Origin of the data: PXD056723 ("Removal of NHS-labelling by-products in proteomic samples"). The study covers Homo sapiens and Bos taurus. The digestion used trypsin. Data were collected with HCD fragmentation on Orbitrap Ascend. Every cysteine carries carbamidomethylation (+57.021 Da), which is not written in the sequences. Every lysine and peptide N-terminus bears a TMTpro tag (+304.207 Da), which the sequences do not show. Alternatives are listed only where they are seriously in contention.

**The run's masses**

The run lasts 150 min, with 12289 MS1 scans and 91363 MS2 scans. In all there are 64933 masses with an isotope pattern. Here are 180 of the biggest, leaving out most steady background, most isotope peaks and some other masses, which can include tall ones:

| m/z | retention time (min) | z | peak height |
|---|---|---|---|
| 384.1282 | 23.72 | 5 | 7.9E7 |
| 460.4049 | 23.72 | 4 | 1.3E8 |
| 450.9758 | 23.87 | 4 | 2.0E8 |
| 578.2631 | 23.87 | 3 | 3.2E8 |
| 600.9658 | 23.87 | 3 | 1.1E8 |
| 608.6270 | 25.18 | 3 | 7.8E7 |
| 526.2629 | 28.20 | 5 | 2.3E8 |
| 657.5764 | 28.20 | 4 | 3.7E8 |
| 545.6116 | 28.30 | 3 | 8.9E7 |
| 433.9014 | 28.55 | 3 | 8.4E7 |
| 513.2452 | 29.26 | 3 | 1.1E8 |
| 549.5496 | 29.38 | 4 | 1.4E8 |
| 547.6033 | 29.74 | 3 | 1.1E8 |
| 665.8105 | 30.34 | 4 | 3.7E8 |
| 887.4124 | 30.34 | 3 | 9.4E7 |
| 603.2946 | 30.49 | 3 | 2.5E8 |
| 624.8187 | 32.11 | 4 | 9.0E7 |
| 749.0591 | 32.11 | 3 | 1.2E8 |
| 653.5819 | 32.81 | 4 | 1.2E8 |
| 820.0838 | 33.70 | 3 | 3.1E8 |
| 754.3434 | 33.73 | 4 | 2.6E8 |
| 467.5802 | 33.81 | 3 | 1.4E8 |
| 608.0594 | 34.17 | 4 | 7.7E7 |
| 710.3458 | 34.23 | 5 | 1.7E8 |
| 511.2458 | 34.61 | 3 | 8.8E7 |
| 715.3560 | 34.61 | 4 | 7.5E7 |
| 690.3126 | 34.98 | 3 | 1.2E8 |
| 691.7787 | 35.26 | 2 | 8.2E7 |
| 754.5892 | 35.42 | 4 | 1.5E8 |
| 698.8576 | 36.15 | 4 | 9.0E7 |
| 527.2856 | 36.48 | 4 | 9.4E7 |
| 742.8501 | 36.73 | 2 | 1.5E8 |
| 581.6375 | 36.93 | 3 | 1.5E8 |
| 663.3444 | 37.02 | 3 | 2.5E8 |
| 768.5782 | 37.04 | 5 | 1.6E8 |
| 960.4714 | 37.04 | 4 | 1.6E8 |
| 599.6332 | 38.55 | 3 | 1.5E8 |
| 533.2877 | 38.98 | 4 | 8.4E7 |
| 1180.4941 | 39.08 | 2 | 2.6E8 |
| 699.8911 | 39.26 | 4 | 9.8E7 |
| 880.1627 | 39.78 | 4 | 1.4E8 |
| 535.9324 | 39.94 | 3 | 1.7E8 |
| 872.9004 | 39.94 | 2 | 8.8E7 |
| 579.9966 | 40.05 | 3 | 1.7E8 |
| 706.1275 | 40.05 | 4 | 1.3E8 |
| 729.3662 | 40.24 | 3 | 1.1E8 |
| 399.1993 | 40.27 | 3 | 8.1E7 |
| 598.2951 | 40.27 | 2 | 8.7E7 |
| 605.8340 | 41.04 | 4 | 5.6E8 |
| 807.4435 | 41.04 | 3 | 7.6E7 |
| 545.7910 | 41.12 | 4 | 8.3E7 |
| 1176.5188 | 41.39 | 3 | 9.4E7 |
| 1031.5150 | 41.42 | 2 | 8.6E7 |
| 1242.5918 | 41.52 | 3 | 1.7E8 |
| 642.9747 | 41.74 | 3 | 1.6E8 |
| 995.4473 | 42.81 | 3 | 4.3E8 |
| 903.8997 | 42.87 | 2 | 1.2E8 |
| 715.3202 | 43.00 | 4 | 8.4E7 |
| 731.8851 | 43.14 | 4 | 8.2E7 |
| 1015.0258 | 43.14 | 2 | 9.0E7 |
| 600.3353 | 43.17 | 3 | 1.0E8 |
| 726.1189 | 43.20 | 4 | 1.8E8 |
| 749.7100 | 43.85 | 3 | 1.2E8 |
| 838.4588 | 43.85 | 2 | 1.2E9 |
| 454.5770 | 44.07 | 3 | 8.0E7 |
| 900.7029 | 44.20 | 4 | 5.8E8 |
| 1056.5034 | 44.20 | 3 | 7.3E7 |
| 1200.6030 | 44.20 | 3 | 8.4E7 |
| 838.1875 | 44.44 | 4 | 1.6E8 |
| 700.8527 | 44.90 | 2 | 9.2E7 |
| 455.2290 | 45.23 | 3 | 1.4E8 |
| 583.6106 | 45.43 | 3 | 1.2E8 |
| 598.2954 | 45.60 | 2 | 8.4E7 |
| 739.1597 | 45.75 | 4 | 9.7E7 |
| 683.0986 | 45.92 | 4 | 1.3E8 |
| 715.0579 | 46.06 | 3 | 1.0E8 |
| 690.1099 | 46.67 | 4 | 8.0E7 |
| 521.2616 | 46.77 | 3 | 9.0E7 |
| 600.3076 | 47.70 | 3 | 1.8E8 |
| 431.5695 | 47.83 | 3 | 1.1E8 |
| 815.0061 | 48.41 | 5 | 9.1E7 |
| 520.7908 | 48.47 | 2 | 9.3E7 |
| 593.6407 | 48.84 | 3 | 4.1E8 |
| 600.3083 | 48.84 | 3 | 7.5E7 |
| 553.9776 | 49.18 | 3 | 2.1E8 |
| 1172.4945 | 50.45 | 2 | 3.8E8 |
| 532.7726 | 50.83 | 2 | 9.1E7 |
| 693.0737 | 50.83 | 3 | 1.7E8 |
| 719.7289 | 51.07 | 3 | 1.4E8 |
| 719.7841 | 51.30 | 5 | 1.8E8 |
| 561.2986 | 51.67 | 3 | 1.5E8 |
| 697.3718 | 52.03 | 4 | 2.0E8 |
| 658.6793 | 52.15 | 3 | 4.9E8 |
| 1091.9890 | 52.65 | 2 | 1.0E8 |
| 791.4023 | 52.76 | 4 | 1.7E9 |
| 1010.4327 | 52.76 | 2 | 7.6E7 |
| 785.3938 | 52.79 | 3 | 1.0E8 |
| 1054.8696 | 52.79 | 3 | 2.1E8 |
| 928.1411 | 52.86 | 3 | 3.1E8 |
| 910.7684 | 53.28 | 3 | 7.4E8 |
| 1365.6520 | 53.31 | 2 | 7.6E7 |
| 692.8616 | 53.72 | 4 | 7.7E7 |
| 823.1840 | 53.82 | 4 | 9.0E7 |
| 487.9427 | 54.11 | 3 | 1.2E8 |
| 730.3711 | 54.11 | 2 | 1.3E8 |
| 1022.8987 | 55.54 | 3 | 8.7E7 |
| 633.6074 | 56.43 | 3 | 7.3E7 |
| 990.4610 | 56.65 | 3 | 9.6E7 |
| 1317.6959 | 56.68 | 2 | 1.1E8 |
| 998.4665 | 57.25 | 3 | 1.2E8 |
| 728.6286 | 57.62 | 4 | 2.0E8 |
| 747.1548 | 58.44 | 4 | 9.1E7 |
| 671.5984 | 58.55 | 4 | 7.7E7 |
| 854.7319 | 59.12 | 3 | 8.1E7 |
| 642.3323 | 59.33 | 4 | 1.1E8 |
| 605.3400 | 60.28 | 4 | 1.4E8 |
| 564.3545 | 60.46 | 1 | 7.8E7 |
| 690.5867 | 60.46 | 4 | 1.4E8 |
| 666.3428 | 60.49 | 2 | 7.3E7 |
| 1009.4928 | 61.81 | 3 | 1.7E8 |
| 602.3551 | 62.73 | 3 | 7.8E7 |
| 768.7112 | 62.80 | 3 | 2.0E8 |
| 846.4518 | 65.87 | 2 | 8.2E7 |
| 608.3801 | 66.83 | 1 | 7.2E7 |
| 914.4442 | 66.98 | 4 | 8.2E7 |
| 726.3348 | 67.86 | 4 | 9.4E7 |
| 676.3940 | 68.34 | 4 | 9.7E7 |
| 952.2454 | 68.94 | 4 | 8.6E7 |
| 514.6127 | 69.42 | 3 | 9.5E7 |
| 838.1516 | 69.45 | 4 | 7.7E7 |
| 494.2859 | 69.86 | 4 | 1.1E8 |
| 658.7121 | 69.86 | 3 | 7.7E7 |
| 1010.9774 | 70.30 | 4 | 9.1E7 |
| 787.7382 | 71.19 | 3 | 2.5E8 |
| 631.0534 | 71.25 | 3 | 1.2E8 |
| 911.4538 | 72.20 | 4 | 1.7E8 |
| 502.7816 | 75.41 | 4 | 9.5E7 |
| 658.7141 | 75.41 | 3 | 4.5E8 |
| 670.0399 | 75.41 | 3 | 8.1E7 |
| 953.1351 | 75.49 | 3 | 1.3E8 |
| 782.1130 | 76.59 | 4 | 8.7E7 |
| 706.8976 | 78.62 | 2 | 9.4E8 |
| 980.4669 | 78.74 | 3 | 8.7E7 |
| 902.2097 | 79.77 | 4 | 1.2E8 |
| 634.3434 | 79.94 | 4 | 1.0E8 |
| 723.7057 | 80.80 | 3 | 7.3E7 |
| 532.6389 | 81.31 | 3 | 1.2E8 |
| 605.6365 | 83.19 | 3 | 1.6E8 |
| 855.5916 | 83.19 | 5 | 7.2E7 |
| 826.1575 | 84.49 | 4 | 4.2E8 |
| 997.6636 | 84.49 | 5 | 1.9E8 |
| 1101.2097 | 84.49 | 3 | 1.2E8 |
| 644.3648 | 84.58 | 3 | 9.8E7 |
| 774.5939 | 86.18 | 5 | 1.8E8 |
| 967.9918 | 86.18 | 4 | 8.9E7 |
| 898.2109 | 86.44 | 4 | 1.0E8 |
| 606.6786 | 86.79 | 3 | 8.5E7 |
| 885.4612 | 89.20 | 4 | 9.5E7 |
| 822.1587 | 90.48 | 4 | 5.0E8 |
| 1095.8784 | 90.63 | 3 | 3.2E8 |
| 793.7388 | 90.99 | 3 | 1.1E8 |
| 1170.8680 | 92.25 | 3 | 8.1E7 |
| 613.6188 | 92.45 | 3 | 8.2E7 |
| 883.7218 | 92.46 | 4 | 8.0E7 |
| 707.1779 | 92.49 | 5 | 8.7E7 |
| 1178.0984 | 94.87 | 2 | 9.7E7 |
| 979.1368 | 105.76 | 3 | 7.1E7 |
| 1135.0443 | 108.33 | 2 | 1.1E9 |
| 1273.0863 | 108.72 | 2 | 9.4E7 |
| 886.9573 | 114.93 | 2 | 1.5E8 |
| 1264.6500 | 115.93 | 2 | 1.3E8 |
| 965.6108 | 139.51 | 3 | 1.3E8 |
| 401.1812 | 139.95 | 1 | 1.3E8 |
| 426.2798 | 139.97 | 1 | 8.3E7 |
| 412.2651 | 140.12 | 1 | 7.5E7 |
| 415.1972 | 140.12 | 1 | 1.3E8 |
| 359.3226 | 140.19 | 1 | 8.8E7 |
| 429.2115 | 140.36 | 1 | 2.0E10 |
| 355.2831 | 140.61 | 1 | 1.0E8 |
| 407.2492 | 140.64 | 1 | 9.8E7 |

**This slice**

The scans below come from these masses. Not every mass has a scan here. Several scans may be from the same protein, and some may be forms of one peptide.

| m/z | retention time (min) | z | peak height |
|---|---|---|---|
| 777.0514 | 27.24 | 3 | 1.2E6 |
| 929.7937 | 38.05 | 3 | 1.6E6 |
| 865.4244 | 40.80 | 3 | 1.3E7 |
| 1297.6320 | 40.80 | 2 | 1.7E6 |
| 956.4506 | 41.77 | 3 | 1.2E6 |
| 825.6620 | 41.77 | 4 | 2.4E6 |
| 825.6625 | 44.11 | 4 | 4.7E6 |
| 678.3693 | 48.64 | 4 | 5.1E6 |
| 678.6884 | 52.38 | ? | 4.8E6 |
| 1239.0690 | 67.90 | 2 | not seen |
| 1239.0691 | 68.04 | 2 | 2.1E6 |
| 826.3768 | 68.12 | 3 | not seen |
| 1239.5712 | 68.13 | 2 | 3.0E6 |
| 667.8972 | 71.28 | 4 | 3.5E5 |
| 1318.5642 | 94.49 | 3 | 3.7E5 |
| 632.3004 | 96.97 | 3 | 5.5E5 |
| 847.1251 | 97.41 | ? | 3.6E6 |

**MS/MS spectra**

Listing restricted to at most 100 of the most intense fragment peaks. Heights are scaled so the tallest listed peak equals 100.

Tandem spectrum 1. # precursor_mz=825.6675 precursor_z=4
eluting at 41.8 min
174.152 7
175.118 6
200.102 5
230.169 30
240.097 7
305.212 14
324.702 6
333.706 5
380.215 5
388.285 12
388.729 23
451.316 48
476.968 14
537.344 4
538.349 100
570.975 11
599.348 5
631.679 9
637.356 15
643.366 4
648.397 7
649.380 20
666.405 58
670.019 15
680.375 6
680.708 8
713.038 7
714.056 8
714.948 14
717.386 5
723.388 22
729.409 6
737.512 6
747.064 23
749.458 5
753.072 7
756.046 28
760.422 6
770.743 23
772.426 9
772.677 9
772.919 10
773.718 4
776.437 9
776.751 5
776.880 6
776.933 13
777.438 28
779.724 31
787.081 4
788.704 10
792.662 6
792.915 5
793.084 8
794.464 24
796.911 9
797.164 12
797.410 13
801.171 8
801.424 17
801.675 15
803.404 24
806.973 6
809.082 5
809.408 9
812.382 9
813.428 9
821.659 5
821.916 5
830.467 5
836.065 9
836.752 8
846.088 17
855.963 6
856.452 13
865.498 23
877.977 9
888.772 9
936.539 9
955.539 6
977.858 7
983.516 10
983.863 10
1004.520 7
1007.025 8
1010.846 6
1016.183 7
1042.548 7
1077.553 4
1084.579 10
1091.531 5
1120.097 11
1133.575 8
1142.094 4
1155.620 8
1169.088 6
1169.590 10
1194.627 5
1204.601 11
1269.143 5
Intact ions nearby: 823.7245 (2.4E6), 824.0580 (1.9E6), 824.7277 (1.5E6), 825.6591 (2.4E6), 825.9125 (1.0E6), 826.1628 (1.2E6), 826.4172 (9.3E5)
ID: KSKGDS[Phospho]DIS[Phospho]DEEAAQQSK
Conf.: probable
Runners-up: none
Labelled peaks: 200.102 -> int. AQ; 305.212 -> tag ion; 324.702 -> y3-18^2; 333.706 -> y3^2; 388.729 -> y4-18^2; 451.316 -> y1; 476.968 -> b5^3; 538.349 -> y2; 570.975 -> b7^3; 648.397 -> y3-18; 649.380 -> y3-17; 666.405 -> y3; 714.948 -> b5^2; 737.512 -> b1; 749.458 -> b6-98^2; 777.438 -> y4-17; 788.704 -> b12^3; 794.464 -> y4; 801.171 -> prec-98^4; 801.424 -> prec-98^4 13C; 801.675 -> prec-98^4 13C2; 806.973 -> b7-98^2; 812.382 -> b13^3; 836.065 -> b14^3; 855.963 -> b7^2; 865.498 -> y5; 936.539 -> y6; 1004.520 -> b10-98^2; 1133.575 -> b12-98^2; 1169.088 -> b13-98^2; 1169.590 -> b13-98^2 13C; 1194.627 -> y8; 1204.601 -> b14-98^2

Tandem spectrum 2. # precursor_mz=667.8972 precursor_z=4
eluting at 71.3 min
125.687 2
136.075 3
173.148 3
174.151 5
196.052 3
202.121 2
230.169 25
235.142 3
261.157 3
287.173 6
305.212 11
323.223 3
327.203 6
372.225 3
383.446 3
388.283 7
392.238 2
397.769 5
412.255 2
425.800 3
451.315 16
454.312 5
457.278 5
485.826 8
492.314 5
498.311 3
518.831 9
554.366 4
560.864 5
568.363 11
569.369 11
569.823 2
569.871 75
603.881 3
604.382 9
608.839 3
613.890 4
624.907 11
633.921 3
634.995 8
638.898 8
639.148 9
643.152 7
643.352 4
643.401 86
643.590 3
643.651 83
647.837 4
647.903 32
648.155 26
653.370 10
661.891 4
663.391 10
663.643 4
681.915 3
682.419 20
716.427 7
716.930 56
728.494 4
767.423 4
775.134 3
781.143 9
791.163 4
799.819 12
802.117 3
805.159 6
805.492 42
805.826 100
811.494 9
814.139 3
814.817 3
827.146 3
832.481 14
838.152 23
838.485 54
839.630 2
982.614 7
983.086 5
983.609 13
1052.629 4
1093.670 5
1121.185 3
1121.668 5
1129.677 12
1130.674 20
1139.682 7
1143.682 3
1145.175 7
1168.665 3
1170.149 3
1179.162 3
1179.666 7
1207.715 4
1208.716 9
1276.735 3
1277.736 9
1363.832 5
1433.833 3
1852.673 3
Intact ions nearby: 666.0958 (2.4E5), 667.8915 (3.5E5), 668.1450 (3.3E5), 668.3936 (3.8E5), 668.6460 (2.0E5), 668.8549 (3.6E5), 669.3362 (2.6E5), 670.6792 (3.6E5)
ID: GKIEVLDS[Phospho]PASKK
Conf.: confident
Runners-up: none
Labelled peaks: 305.212 -> tag ion; 397.769 -> b2^2; 451.315 -> y1; 454.312 -> b3^2; 485.826 -> y3^2; 518.831 -> b4^2; 560.864 -> y5-18^2; 568.363 -> b5^2; 569.871 -> y5^2; 604.382 -> y6-98^2; 624.907 -> b6^2; 643.401 -> prec-98^4; 643.651 -> prec-98^4 13C; 653.370 -> y6^2; 661.891 -> y7-98^2; 663.391 -> prec-18^4; 663.643 -> prec-17^4; 682.419 -> b7^2; 716.930 -> b8-98^2; 767.423 -> y8^2; 1363.832 -> b7

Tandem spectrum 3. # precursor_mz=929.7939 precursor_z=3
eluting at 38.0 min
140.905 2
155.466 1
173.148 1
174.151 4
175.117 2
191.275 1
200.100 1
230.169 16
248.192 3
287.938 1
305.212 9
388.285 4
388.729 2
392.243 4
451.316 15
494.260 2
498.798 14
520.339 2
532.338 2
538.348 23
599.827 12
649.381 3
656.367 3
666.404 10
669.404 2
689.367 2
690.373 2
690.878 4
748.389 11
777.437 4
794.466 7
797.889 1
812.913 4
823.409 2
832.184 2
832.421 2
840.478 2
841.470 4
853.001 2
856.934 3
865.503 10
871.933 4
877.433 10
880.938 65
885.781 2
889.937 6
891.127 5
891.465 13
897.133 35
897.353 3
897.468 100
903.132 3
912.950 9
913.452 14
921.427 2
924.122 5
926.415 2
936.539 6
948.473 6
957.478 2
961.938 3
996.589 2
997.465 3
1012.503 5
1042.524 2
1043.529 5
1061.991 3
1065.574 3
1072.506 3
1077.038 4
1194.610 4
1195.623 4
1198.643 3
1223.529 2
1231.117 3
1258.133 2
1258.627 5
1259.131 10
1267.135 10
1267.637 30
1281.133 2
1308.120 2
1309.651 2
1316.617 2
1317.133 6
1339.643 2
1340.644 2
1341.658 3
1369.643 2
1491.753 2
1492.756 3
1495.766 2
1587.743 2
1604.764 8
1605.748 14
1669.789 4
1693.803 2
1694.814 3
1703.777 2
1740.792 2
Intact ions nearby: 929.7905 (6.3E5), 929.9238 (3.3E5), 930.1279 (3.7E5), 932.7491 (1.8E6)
Against scan 1, the neutral mass is about 512.28 Da lighter. Recurring here: scan 1's y1, y2, y3, y4, y5, y6 and y8. Shifted by that mass, divided by the ion's charge: that scan's b7^2 to 599.827 (b6^2 here).
ID: SKGDSDIS[Phospho]DEEAAQQSK
Conf.: confident
Runners-up: none
Labelled peaks: 305.212 -> tag ion; 388.729 -> y4-18^2; 392.243 -> b1; 451.316 -> y1; 498.798 -> b4^2; 520.339 -> y2-18; 538.348 -> y2; 599.827 -> b6^2; 649.381 -> y3-17; 656.367 -> b7^2; 666.404 -> y3; 690.878 -> b8-98^2; 748.389 -> b9-98^2; 777.437 -> y4-17; 794.466 -> y4; 812.913 -> b10-98^2; 865.503 -> y5; 877.433 -> b11-98^2; 897.133 -> prec-98^3; 897.468 -> prec-98^3 13C; 912.950 -> b12-98^2; 913.452 -> b12-98^2 13C; 924.122 -> prec-17^3; 926.415 -> b11^2; 936.539 -> y6; 948.473 -> b13-98^2; 961.938 -> b12^2; 996.589 -> b4; 997.465 -> b13^2; 1012.503 -> b14-98^2; 1065.574 -> y7; 1194.610 -> y8; 1195.623 -> y8 13C; 1198.643 -> b6; 1309.651 -> y9; 1491.753 -> y11-98; 1492.756 -> y11-98 13C; 1495.766 -> b9-98; 1693.803 -> y13-98; 1694.814 -> y13-98 13C

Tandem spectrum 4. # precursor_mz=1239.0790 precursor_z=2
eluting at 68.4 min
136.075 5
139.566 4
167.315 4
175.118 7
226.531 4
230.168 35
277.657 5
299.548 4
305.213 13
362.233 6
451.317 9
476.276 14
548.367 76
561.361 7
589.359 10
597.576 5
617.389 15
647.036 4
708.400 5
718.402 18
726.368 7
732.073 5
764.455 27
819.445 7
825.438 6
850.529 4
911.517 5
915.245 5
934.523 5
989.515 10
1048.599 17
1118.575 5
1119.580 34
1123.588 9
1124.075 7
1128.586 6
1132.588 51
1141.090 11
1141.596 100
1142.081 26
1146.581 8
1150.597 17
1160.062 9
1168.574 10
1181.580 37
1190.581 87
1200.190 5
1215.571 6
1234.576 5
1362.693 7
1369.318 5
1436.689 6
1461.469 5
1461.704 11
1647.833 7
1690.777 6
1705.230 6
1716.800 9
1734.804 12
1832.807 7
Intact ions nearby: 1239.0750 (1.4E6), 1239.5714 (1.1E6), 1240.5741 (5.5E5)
ID: GNIETTS[Phospho]EDGQVFS[Phospho]PK
Conf.: possible
Runners-up: GNIETT[Phospho]SEDGQVFS[Phospho]PK, unlikely
Labelled peaks for the leading candidate: 305.213 -> tag ion; 362.233 -> b1; 451.317 -> y1; 476.276 -> b2; 548.367 -> y2; 561.361 -> a3; 589.359 -> b3; 617.389 -> y3-98; 718.402 -> b4; 764.455 -> y4-98; 819.445 -> b5; 989.515 -> b7-98; 1048.599 -> y7-98; 1146.581 -> y7

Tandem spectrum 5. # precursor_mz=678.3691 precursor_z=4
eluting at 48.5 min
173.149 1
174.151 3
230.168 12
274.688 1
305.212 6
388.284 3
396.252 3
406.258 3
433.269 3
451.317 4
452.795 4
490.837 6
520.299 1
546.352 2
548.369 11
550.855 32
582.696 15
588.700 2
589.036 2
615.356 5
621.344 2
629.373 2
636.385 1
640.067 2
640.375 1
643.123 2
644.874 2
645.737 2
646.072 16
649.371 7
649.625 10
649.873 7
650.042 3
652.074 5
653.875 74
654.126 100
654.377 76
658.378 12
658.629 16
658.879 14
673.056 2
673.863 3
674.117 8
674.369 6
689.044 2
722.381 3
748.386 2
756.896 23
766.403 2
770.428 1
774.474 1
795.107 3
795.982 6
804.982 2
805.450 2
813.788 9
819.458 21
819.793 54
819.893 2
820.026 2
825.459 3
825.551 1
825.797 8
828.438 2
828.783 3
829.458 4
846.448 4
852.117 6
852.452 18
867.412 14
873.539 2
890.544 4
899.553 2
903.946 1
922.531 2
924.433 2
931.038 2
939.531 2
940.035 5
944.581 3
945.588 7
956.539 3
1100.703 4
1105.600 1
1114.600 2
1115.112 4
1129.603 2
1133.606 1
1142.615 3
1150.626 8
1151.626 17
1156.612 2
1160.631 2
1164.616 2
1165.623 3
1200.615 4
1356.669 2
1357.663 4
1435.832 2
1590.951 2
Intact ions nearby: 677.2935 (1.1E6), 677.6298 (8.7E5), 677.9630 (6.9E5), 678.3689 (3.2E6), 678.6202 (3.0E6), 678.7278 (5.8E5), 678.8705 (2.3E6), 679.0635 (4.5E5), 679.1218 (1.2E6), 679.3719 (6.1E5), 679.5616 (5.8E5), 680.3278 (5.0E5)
ID: not identified

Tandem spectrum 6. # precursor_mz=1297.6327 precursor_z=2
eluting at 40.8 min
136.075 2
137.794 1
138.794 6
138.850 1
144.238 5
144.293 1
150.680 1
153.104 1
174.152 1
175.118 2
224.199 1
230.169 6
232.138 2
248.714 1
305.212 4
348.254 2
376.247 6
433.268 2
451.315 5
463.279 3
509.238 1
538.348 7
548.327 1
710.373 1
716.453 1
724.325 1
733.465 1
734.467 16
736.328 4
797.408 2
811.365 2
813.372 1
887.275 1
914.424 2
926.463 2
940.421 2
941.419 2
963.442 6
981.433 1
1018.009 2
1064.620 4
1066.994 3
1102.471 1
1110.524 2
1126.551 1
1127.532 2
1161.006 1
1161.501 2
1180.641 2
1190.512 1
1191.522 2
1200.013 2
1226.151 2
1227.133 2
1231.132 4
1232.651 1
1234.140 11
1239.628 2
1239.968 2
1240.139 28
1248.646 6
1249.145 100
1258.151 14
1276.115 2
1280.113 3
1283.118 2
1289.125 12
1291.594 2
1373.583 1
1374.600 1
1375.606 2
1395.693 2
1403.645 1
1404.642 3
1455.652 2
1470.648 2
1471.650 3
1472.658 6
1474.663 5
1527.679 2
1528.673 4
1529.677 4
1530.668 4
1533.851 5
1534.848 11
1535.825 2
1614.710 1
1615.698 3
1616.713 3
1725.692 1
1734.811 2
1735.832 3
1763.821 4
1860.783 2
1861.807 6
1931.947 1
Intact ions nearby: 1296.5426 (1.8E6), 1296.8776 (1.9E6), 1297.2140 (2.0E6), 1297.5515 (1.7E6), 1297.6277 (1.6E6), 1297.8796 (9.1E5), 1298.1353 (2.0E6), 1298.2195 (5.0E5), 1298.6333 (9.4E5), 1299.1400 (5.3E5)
ID: ASPSCSS[Phospho]PTRDSSGVPVSK
Conf.: possible
Runners-up: ASPS[Phospho]CSSPTRDSSGVPVSK, unlikely; ASPSCS[Phospho]SPTRDSSGVPVSK, unlikely
Labelled peaks for the leading candidate: 305.212 -> tag ion; 348.254 -> a1; 376.247 -> b1; 451.315 -> y1; 463.279 -> b2; 538.348 -> y2; 710.373 -> y11-17^2; 716.453 -> y4-18; 734.467 -> y4; 963.442 -> b7-98; 1064.620 -> y8; 1248.646 -> prec-98^2; 1289.125 -> prec-17^2; 1530.668 -> b11; 1533.851 -> y12; 1860.783 -> b15

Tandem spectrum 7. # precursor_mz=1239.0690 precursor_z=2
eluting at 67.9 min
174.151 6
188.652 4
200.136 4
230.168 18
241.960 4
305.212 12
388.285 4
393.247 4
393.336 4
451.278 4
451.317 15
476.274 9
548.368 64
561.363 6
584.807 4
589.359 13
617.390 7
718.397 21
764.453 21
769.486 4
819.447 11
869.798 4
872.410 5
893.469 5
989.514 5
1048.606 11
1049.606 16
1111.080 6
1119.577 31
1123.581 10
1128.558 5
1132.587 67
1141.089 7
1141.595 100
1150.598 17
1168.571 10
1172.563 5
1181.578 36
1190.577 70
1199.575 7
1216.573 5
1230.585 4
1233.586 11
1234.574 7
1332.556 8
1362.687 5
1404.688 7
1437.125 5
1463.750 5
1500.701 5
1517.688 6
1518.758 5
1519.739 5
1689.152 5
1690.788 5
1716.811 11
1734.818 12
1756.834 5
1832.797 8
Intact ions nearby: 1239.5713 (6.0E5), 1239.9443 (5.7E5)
ID: GNIETTS[Phospho]EDGQVFS[Phospho]PK
Conf.: possible
Runners-up: GNIETT[Phospho]SEDGQVFS[Phospho]PK, possible
Labelled peaks for the leading candidate: 305.212 -> tag ion; 451.317 -> y1; 476.274 -> b2; 548.368 -> y2; 561.363 -> a3; 589.359 -> b3; 617.390 -> y3-98; 718.397 -> b4; 764.453 -> y4-98; 819.447 -> b5; 989.514 -> b7-98; 1048.606 -> y7-98; 1128.558 -> y7-18; 1233.586 -> b9-98

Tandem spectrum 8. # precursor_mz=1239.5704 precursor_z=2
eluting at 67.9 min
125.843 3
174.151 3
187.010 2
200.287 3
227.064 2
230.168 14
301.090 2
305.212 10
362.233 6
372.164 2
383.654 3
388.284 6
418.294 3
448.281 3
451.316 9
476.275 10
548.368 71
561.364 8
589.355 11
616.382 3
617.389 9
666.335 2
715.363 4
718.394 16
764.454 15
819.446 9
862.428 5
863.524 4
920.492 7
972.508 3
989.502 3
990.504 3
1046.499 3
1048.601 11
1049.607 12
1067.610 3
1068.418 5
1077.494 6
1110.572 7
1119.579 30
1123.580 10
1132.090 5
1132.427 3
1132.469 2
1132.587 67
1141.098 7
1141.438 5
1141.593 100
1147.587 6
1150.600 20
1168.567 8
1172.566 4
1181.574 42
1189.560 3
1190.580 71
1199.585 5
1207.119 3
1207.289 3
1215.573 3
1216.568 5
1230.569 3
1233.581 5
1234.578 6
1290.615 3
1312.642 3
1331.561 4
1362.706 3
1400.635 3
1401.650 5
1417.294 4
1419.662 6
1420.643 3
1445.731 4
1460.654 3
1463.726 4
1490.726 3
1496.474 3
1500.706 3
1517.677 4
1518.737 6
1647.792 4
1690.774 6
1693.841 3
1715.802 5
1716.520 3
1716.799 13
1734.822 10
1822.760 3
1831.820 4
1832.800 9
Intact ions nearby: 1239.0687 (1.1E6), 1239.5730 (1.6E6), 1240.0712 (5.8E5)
ID: GNIETTS[Phospho]EDGQVFS[Phospho]PK isolated at M+1
Conf.: probable
Runners-up: none
Labelled peaks: 305.212 -> tag ion; 362.233 -> b1; 448.281 -> a2; 451.316 -> y1; 476.275 -> b2; 548.368 -> y2; 561.364 -> a3; 589.355 -> b3; 617.389 -> y3-98; 715.363 -> y3; 718.394 -> b4; 764.454 -> y4-98; 819.446 -> b5; 862.428 -> y4; 863.524 -> y5-98; 920.492 -> b6; 1048.601 -> y7-98; 1049.607 -> y7-98 13C; 1233.581 -> b9-98; 1234.578 -> b9-98 13C; 1290.615 -> b10-98; 1331.561 -> b9

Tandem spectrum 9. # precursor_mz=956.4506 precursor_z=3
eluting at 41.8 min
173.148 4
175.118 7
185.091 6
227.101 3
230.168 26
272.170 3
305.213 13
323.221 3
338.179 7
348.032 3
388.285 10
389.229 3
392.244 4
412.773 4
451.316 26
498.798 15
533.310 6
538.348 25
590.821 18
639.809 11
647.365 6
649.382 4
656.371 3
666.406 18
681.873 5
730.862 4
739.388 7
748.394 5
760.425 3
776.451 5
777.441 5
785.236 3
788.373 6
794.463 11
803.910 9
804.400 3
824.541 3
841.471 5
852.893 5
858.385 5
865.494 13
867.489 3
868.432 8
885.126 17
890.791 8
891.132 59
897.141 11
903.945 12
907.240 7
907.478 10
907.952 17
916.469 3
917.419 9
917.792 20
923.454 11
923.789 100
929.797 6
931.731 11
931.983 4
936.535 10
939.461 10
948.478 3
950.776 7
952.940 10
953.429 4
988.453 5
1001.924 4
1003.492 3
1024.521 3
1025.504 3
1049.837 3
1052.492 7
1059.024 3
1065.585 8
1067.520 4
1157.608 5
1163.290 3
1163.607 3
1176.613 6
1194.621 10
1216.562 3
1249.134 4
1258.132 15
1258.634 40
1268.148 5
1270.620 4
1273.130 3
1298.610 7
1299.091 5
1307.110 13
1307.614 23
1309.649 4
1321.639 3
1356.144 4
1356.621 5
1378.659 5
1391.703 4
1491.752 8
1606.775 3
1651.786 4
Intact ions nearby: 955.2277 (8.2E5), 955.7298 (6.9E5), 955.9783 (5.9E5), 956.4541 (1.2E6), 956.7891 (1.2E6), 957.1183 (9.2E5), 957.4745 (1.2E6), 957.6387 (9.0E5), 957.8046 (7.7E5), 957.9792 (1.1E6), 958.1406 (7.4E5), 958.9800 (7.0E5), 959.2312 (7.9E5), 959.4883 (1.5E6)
Relative to scan 3, this peptide measures about 79.97 Da heavier. The peaks in common include that scan's y2, y3, y4, y5, y6, y7, y8 and y9. Moved by the same mass, divided by the ion's charge: that scan's b6^2 to 639.809, b12^2 to 1001.924.
ID: SKGDS[Phospho]DIS[Phospho]DEEAAQQSK
Conf.: confident
Runners-up: none
Labelled peaks: 305.213 -> tag ion; 392.244 -> b1; 412.773 -> b2^2; 451.316 -> y1; 498.798 -> b4^2; 533.310 -> b5-98^2; 538.348 -> y2; 590.821 -> b6-98^2; 639.809 -> b6^2; 647.365 -> b7-98^2; 649.382 -> y3-17; 666.406 -> y3; 730.862 -> b8-98^2; 776.451 -> y4-18; 777.441 -> y4-17; 788.373 -> b9-98^2; 794.463 -> y4; 824.541 -> b2; 865.494 -> y5; 917.419 -> b11-98^2; 923.789 -> prec-98^3; 936.535 -> y6; 950.776 -> prec-17^3; 952.940 -> b12-98^2; 988.453 -> b13-98^2; 1001.924 -> b12^2; 1052.492 -> b14-98^2; 1065.585 -> y7; 1176.613 -> y8-18; 1194.621 -> y8; 1309.649 -> y9; 1378.659 -> y10-98; 1391.703 -> b7; 1491.752 -> y11-98; 1606.775 -> y12-98

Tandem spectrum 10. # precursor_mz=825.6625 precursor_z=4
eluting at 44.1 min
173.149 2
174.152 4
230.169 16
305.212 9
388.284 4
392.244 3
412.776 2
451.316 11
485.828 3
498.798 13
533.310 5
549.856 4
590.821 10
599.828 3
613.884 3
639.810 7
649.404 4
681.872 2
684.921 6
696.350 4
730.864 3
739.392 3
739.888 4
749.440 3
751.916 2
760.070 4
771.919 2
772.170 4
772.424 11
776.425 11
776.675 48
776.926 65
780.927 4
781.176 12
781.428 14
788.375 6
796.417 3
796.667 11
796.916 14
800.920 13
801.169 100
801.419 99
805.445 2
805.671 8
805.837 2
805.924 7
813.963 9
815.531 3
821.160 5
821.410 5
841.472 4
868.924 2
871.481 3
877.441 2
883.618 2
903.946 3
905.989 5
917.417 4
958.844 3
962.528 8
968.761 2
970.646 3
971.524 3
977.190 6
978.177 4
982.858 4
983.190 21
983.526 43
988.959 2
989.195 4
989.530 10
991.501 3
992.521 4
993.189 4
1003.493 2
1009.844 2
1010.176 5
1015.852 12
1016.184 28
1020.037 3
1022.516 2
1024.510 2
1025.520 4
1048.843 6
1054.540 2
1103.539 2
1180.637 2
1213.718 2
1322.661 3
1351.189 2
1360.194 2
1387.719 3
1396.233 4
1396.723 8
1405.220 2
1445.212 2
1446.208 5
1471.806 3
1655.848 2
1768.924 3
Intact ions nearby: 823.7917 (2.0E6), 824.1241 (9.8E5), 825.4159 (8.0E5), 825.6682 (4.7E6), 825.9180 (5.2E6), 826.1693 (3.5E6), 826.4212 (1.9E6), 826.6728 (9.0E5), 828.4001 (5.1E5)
Against scan 9, this peptide measures about 432.29 Da heavier. Shared peaks include scan 9's b1, b2^2, b4^2, b6^2 and y1. Shifted by that mass: that scan's y2 to 970.646 (y3 here).
ID: SKGDS[Phospho]DIS[Phospho]DEEAAQQSKK
Conf.: confident
Runners-up: none
Labelled peaks: 305.212 -> tag ion; 392.244 -> b1; 412.776 -> b2^2; 451.316 -> y1; 485.828 -> y3^2; 498.798 -> b4^2; 533.310 -> b5-98^2; 549.856 -> y4^2; 590.821 -> b6-98^2; 613.884 -> y5^2; 639.810 -> b6^2; 649.404 -> y6^2; 684.921 -> y7^2; 696.350 -> b7^2; 730.864 -> b8-98^2; 749.440 -> y8^2; 788.375 -> b9-98^2; 801.169 -> prec-98^4; 801.419 -> prec-98^4 13C; 805.445 -> y9-17^2; 813.963 -> y9^2; 821.160 -> prec-18^4; 821.410 -> prec-17^4; 871.481 -> y10^2; 883.618 -> y2; 905.989 -> y11-98^2; 917.417 -> b11-98^2; 962.528 -> y12-98^2; 970.646 -> y3; 1020.037 -> y13-98^2; 1103.539 -> y14-98^2; 1180.637 -> b6-98

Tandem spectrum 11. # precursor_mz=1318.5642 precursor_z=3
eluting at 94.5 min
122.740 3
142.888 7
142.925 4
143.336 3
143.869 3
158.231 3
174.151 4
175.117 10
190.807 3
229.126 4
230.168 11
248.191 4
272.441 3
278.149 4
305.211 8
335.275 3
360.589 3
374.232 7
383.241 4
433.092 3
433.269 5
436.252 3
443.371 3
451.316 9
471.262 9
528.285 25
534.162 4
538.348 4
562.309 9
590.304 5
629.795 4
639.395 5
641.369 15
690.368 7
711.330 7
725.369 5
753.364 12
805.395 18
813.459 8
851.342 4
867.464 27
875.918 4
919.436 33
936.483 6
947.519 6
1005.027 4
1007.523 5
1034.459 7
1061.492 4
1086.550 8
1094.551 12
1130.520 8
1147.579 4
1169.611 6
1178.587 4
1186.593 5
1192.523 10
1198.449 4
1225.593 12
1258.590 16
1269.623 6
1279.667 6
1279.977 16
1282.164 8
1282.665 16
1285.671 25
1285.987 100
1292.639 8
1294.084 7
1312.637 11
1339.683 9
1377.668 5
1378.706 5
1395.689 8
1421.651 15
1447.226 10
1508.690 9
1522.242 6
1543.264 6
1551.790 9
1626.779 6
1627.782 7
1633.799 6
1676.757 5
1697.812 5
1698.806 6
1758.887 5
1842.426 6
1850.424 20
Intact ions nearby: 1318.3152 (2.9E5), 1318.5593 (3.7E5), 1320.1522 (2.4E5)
ID: GAEQDNPNQYSWGEN[Deamidated]YAGSSGLMSAS[Phospho]PELGPAQR
Conf.: possible
Runners-up: GAEQDNPNQYSWGENYAGSSGLMSAS[Phospho]PELGPAQR isolated at M+1, unlikely
Labelled peaks for the leading candidate: 175.117 -> y1; 305.211 -> tag ion; 433.269 -> b2; 471.262 -> y4; 528.285 -> y5; 562.309 -> b3; 641.369 -> y6; 690.368 -> b4; 805.395 -> b5; 867.464 -> y8; 919.436 -> b6; 936.483 -> y9-98; 1007.523 -> y10-98; 1034.459 -> y9; 1094.551 -> y11-98; 1192.523 -> y11; 1225.593 -> y12-98; 1258.590 -> b9; 1395.689 -> y14-98; 1421.651 -> b10; 1508.690 -> b11; 1626.779 -> y17-98; 1627.782 -> y17-98 13C; 1676.757 -> b12-18; 1697.812 -> y18-98; 1698.806 -> y18-98 13C

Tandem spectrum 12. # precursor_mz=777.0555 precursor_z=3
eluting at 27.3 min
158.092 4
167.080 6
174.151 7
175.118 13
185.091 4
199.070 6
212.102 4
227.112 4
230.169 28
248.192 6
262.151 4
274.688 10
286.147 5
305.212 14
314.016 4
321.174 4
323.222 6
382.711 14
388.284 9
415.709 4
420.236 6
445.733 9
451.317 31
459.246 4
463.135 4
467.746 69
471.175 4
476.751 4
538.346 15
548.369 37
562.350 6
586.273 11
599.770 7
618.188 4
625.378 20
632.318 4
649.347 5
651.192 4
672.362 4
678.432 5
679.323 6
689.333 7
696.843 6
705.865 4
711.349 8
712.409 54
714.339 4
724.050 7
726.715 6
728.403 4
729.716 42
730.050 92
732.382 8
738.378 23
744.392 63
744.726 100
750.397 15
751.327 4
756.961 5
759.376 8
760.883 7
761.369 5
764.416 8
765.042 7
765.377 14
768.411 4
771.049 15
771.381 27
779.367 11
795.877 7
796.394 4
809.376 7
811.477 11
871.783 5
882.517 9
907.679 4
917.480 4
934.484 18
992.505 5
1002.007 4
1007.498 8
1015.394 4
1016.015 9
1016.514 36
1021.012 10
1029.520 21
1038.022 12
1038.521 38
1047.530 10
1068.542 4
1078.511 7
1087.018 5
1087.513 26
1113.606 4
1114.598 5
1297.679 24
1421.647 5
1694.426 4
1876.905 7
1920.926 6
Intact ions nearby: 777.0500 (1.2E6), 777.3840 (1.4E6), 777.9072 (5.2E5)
ID: TSRDTS[Phospho]PSSGSAVSSSK
Conf.: probable
Runners-up: none
Labelled peaks: 305.212 -> tag ion; 382.711 -> b4^2; 451.317 -> y1; 467.746 -> b6-98^2; 538.346 -> y2; 599.770 -> b8-18^2; 625.378 -> y3; 649.347 -> y11^2; 712.409 -> y4; 744.392 -> prec-98^3; 744.726 -> prec-98^3 13C; 751.327 -> b12-17^2; 764.416 -> b4; 771.049 -> prec-18^3; 771.381 -> prec-18^3 13C; 809.376 -> b13^2; 811.477 -> y5; 882.517 -> y6; 934.484 -> b6-98; 1113.606 -> y9; 1297.679 -> y11

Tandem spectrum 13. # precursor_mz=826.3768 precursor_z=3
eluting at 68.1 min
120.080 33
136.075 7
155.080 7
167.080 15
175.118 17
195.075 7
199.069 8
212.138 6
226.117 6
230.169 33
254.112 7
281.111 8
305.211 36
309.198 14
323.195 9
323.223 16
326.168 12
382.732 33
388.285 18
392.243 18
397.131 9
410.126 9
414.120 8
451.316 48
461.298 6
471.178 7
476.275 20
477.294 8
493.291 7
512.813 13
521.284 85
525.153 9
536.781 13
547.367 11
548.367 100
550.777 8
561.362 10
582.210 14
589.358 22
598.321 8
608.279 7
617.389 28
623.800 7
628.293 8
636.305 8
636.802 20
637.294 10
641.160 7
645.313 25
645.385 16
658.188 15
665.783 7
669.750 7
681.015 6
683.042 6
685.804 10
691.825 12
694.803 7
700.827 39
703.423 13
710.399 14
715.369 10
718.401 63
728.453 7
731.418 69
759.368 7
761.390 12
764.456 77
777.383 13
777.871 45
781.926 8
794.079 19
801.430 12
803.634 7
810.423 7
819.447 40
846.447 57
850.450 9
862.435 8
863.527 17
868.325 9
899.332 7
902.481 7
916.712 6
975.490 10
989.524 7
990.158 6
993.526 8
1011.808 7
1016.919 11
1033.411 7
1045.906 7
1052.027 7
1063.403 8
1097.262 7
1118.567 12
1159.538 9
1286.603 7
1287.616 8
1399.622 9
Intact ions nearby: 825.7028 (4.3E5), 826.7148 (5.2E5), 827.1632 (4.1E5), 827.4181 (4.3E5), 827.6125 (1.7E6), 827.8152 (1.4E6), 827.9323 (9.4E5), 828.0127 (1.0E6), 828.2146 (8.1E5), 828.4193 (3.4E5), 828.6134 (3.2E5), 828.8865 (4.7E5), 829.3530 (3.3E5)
ID: GNIETTS[Phospho]EDGQVFS[Phospho]PK
Conf.: likely
Runners-up: GNIETT[Phospho]SEDGQVFS[Phospho]PK, unlikely
Labelled peaks for the leading candidate: 120.080 -> F immonium; 305.211 -> tag ion; 309.198 -> y3-98^2; 382.732 -> y4-98^2; 451.316 -> y1; 476.275 -> b2; 548.367 -> y2; 561.362 -> a3; 589.358 -> b3; 617.389 -> y3-98; 715.369 -> y3; 718.401 -> b4; 764.456 -> y4-98; 801.430 -> b5-18; 819.447 -> b5; 862.435 -> y4; 863.527 -> y5-98; 902.481 -> b6-18

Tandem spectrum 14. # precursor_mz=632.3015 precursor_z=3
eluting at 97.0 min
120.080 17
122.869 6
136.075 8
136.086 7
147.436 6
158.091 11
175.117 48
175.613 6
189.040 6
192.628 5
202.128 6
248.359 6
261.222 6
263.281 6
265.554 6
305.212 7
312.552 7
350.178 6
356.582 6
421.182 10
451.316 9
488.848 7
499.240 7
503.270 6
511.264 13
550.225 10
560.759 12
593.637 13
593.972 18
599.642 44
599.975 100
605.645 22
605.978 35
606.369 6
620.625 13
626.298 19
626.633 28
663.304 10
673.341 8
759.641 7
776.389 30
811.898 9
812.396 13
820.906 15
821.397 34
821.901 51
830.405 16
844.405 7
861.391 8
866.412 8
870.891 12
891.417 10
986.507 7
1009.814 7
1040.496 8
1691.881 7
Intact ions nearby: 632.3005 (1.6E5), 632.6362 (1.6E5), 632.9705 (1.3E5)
ID: ARS[Phospho]GTFDLLEMDR
Conf.: likely
Runners-up: ARSGT[Phospho]FDLLEMDR, unlikely
Labelled peaks for the leading candidate: 120.080 -> F immonium; 158.091 -> y1-17; 175.117 -> y1; 305.212 -> tag ion; 350.178 -> b3^2; 421.182 -> y3; 511.264 -> b7-98^2; 550.225 -> y4; 599.642 -> prec-98^3; 626.298 -> prec-18^3; 626.633 -> prec-18^3 13C; 663.304 -> y5; 673.341 -> b9^2; 776.389 -> y6; 811.898 -> b12-98^2; 812.396 -> b12-98^2 13C; 891.417 -> y7

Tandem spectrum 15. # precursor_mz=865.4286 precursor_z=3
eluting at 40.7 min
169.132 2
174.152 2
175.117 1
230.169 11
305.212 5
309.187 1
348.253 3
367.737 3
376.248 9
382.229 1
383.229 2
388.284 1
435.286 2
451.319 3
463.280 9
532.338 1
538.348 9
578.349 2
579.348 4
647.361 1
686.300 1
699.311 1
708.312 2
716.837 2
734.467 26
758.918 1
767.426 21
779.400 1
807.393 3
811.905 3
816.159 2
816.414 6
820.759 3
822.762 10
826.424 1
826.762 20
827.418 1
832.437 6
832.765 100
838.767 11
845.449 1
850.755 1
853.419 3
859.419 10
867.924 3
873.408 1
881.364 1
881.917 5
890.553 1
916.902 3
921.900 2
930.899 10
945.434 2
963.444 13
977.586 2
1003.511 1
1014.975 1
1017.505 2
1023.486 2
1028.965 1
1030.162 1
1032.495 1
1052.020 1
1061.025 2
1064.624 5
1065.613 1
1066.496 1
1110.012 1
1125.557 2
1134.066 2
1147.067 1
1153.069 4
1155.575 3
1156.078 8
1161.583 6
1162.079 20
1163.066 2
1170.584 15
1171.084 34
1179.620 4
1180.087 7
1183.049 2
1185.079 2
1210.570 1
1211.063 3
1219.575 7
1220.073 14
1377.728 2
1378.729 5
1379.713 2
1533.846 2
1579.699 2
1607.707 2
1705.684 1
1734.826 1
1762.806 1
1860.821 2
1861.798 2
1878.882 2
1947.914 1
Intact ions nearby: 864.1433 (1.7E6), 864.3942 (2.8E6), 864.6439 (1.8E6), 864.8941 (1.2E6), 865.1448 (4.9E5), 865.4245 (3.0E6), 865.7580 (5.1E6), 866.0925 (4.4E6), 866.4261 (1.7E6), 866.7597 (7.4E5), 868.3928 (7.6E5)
ID: ASPSCSS[Phospho]PTRDSSGVPVSK
Conf.: probable
Runners-up: ASPSCS[Phospho]SPTRDSSGVPVSK, unlikely
Labelled peaks for the leading candidate: 305.212 -> tag ion; 348.253 -> a1; 367.737 -> y4^2; 376.248 -> b1; 435.286 -> a2; 451.319 -> y1; 463.280 -> b2; 532.338 -> a3; 538.348 -> y2; 647.361 -> b4; 699.311 -> b10-18^2; 708.312 -> b10^2; 716.837 -> b11-98^2; 734.467 -> y4; 758.918 -> y12-17^2; 767.426 -> y12^2; 779.400 -> a5; 807.393 -> b5; 832.765 -> prec-98^3; 845.449 -> y14-98^2; 859.419 -> prec-18^3; 881.364 -> b14^2; 881.917 -> b15-98^2; 890.553 -> y6; 921.900 -> b15-18^2; 930.899 -> b15^2; 963.444 -> b7-98; 977.586 -> y7; 1017.505 -> y17-98^2; 1023.486 -> b18-98^2; 1028.965 -> b17^2; 1061.025 -> y18-98^2; 1064.624 -> y8; 1066.496 -> y17^2; 1110.012 -> y18^2; 1533.846 -> y12; 1762.806 -> b15-98; 1947.914 -> y15

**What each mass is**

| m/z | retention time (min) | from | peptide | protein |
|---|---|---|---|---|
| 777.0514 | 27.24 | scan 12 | TSRDTS[Phospho]PSSGSAVSSSK | PPHLN1 |
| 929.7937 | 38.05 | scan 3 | SKGDSDIS[Phospho]DEEAAQQSK | ZC3H13 |
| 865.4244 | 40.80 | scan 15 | ASPSCSS[Phospho]PTRDSSGVPVSK (site uncertain) | NOPCHAP1 |
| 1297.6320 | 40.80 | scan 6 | ASPSCSS[Phospho]PTRDSSGVPVSK (site uncertain) | NOPCHAP1 |
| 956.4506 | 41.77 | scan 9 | SKGDS[Phospho]DIS[Phospho]DEEAAQQSK | ZC3H13 |
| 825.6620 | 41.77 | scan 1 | KSKGDS[Phospho]DIS[Phospho]DEEAAQQSK | ZC3H13 |
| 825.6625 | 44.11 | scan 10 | SKGDS[Phospho]DIS[Phospho]DEEAAQQSKK | ZC3H13 |
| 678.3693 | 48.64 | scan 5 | unknown | - |
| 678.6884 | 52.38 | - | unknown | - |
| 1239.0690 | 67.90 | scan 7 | GNIETTS[Phospho]EDGQVFS[Phospho]PK (site uncertain) | ZC3H13 |
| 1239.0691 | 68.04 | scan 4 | GNIETTS[Phospho]EDGQVFS[Phospho]PK (site uncertain) | ZC3H13 |
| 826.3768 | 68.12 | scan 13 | GNIETTS[Phospho]EDGQVFS[Phospho]PK (site uncertain) | ZC3H13 |
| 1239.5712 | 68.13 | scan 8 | GNIETTS[Phospho]EDGQVFS[Phospho]PK isolated at M+1 | ZC3H13 |
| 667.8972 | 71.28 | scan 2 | GKIEVLDS[Phospho]PASKK | NOPCHAP1 |
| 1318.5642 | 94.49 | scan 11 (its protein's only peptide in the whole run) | GAEQDNPNQYSWGEN[Deamidated]YAGSSGLMSAS[Phospho]PELGPAQR (uncertain) | PANK4 (rests on one peptide) |
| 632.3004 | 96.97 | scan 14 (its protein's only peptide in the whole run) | ARS[Phospho]GTFDLLEMDR (site uncertain) | PANK4 (rests on one peptide) |
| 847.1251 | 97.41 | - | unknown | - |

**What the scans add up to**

- Scans 1, 3, 4, 7, 8, 9, 10 and 13: 4 peptides of Zinc finger CCCH domain-containing protein 13 (ZC3H13, Q5T200). These scans cover residues 980-995 and 1009-1027 of its 1668 residues.
- Scans 2, 6 and 15: 2 peptides of NOP protein chaperone 1 (NOPCHAP1, Q8N5I9). These scans cover residues 9-27 and 171-183 of its 185 residues.
- Scans 11 and 14: 2 peptides of 4'-phosphopantetheine phosphatase (PANK4, Q9NVE7). These scans cover residues 368-414 of its 773 residues.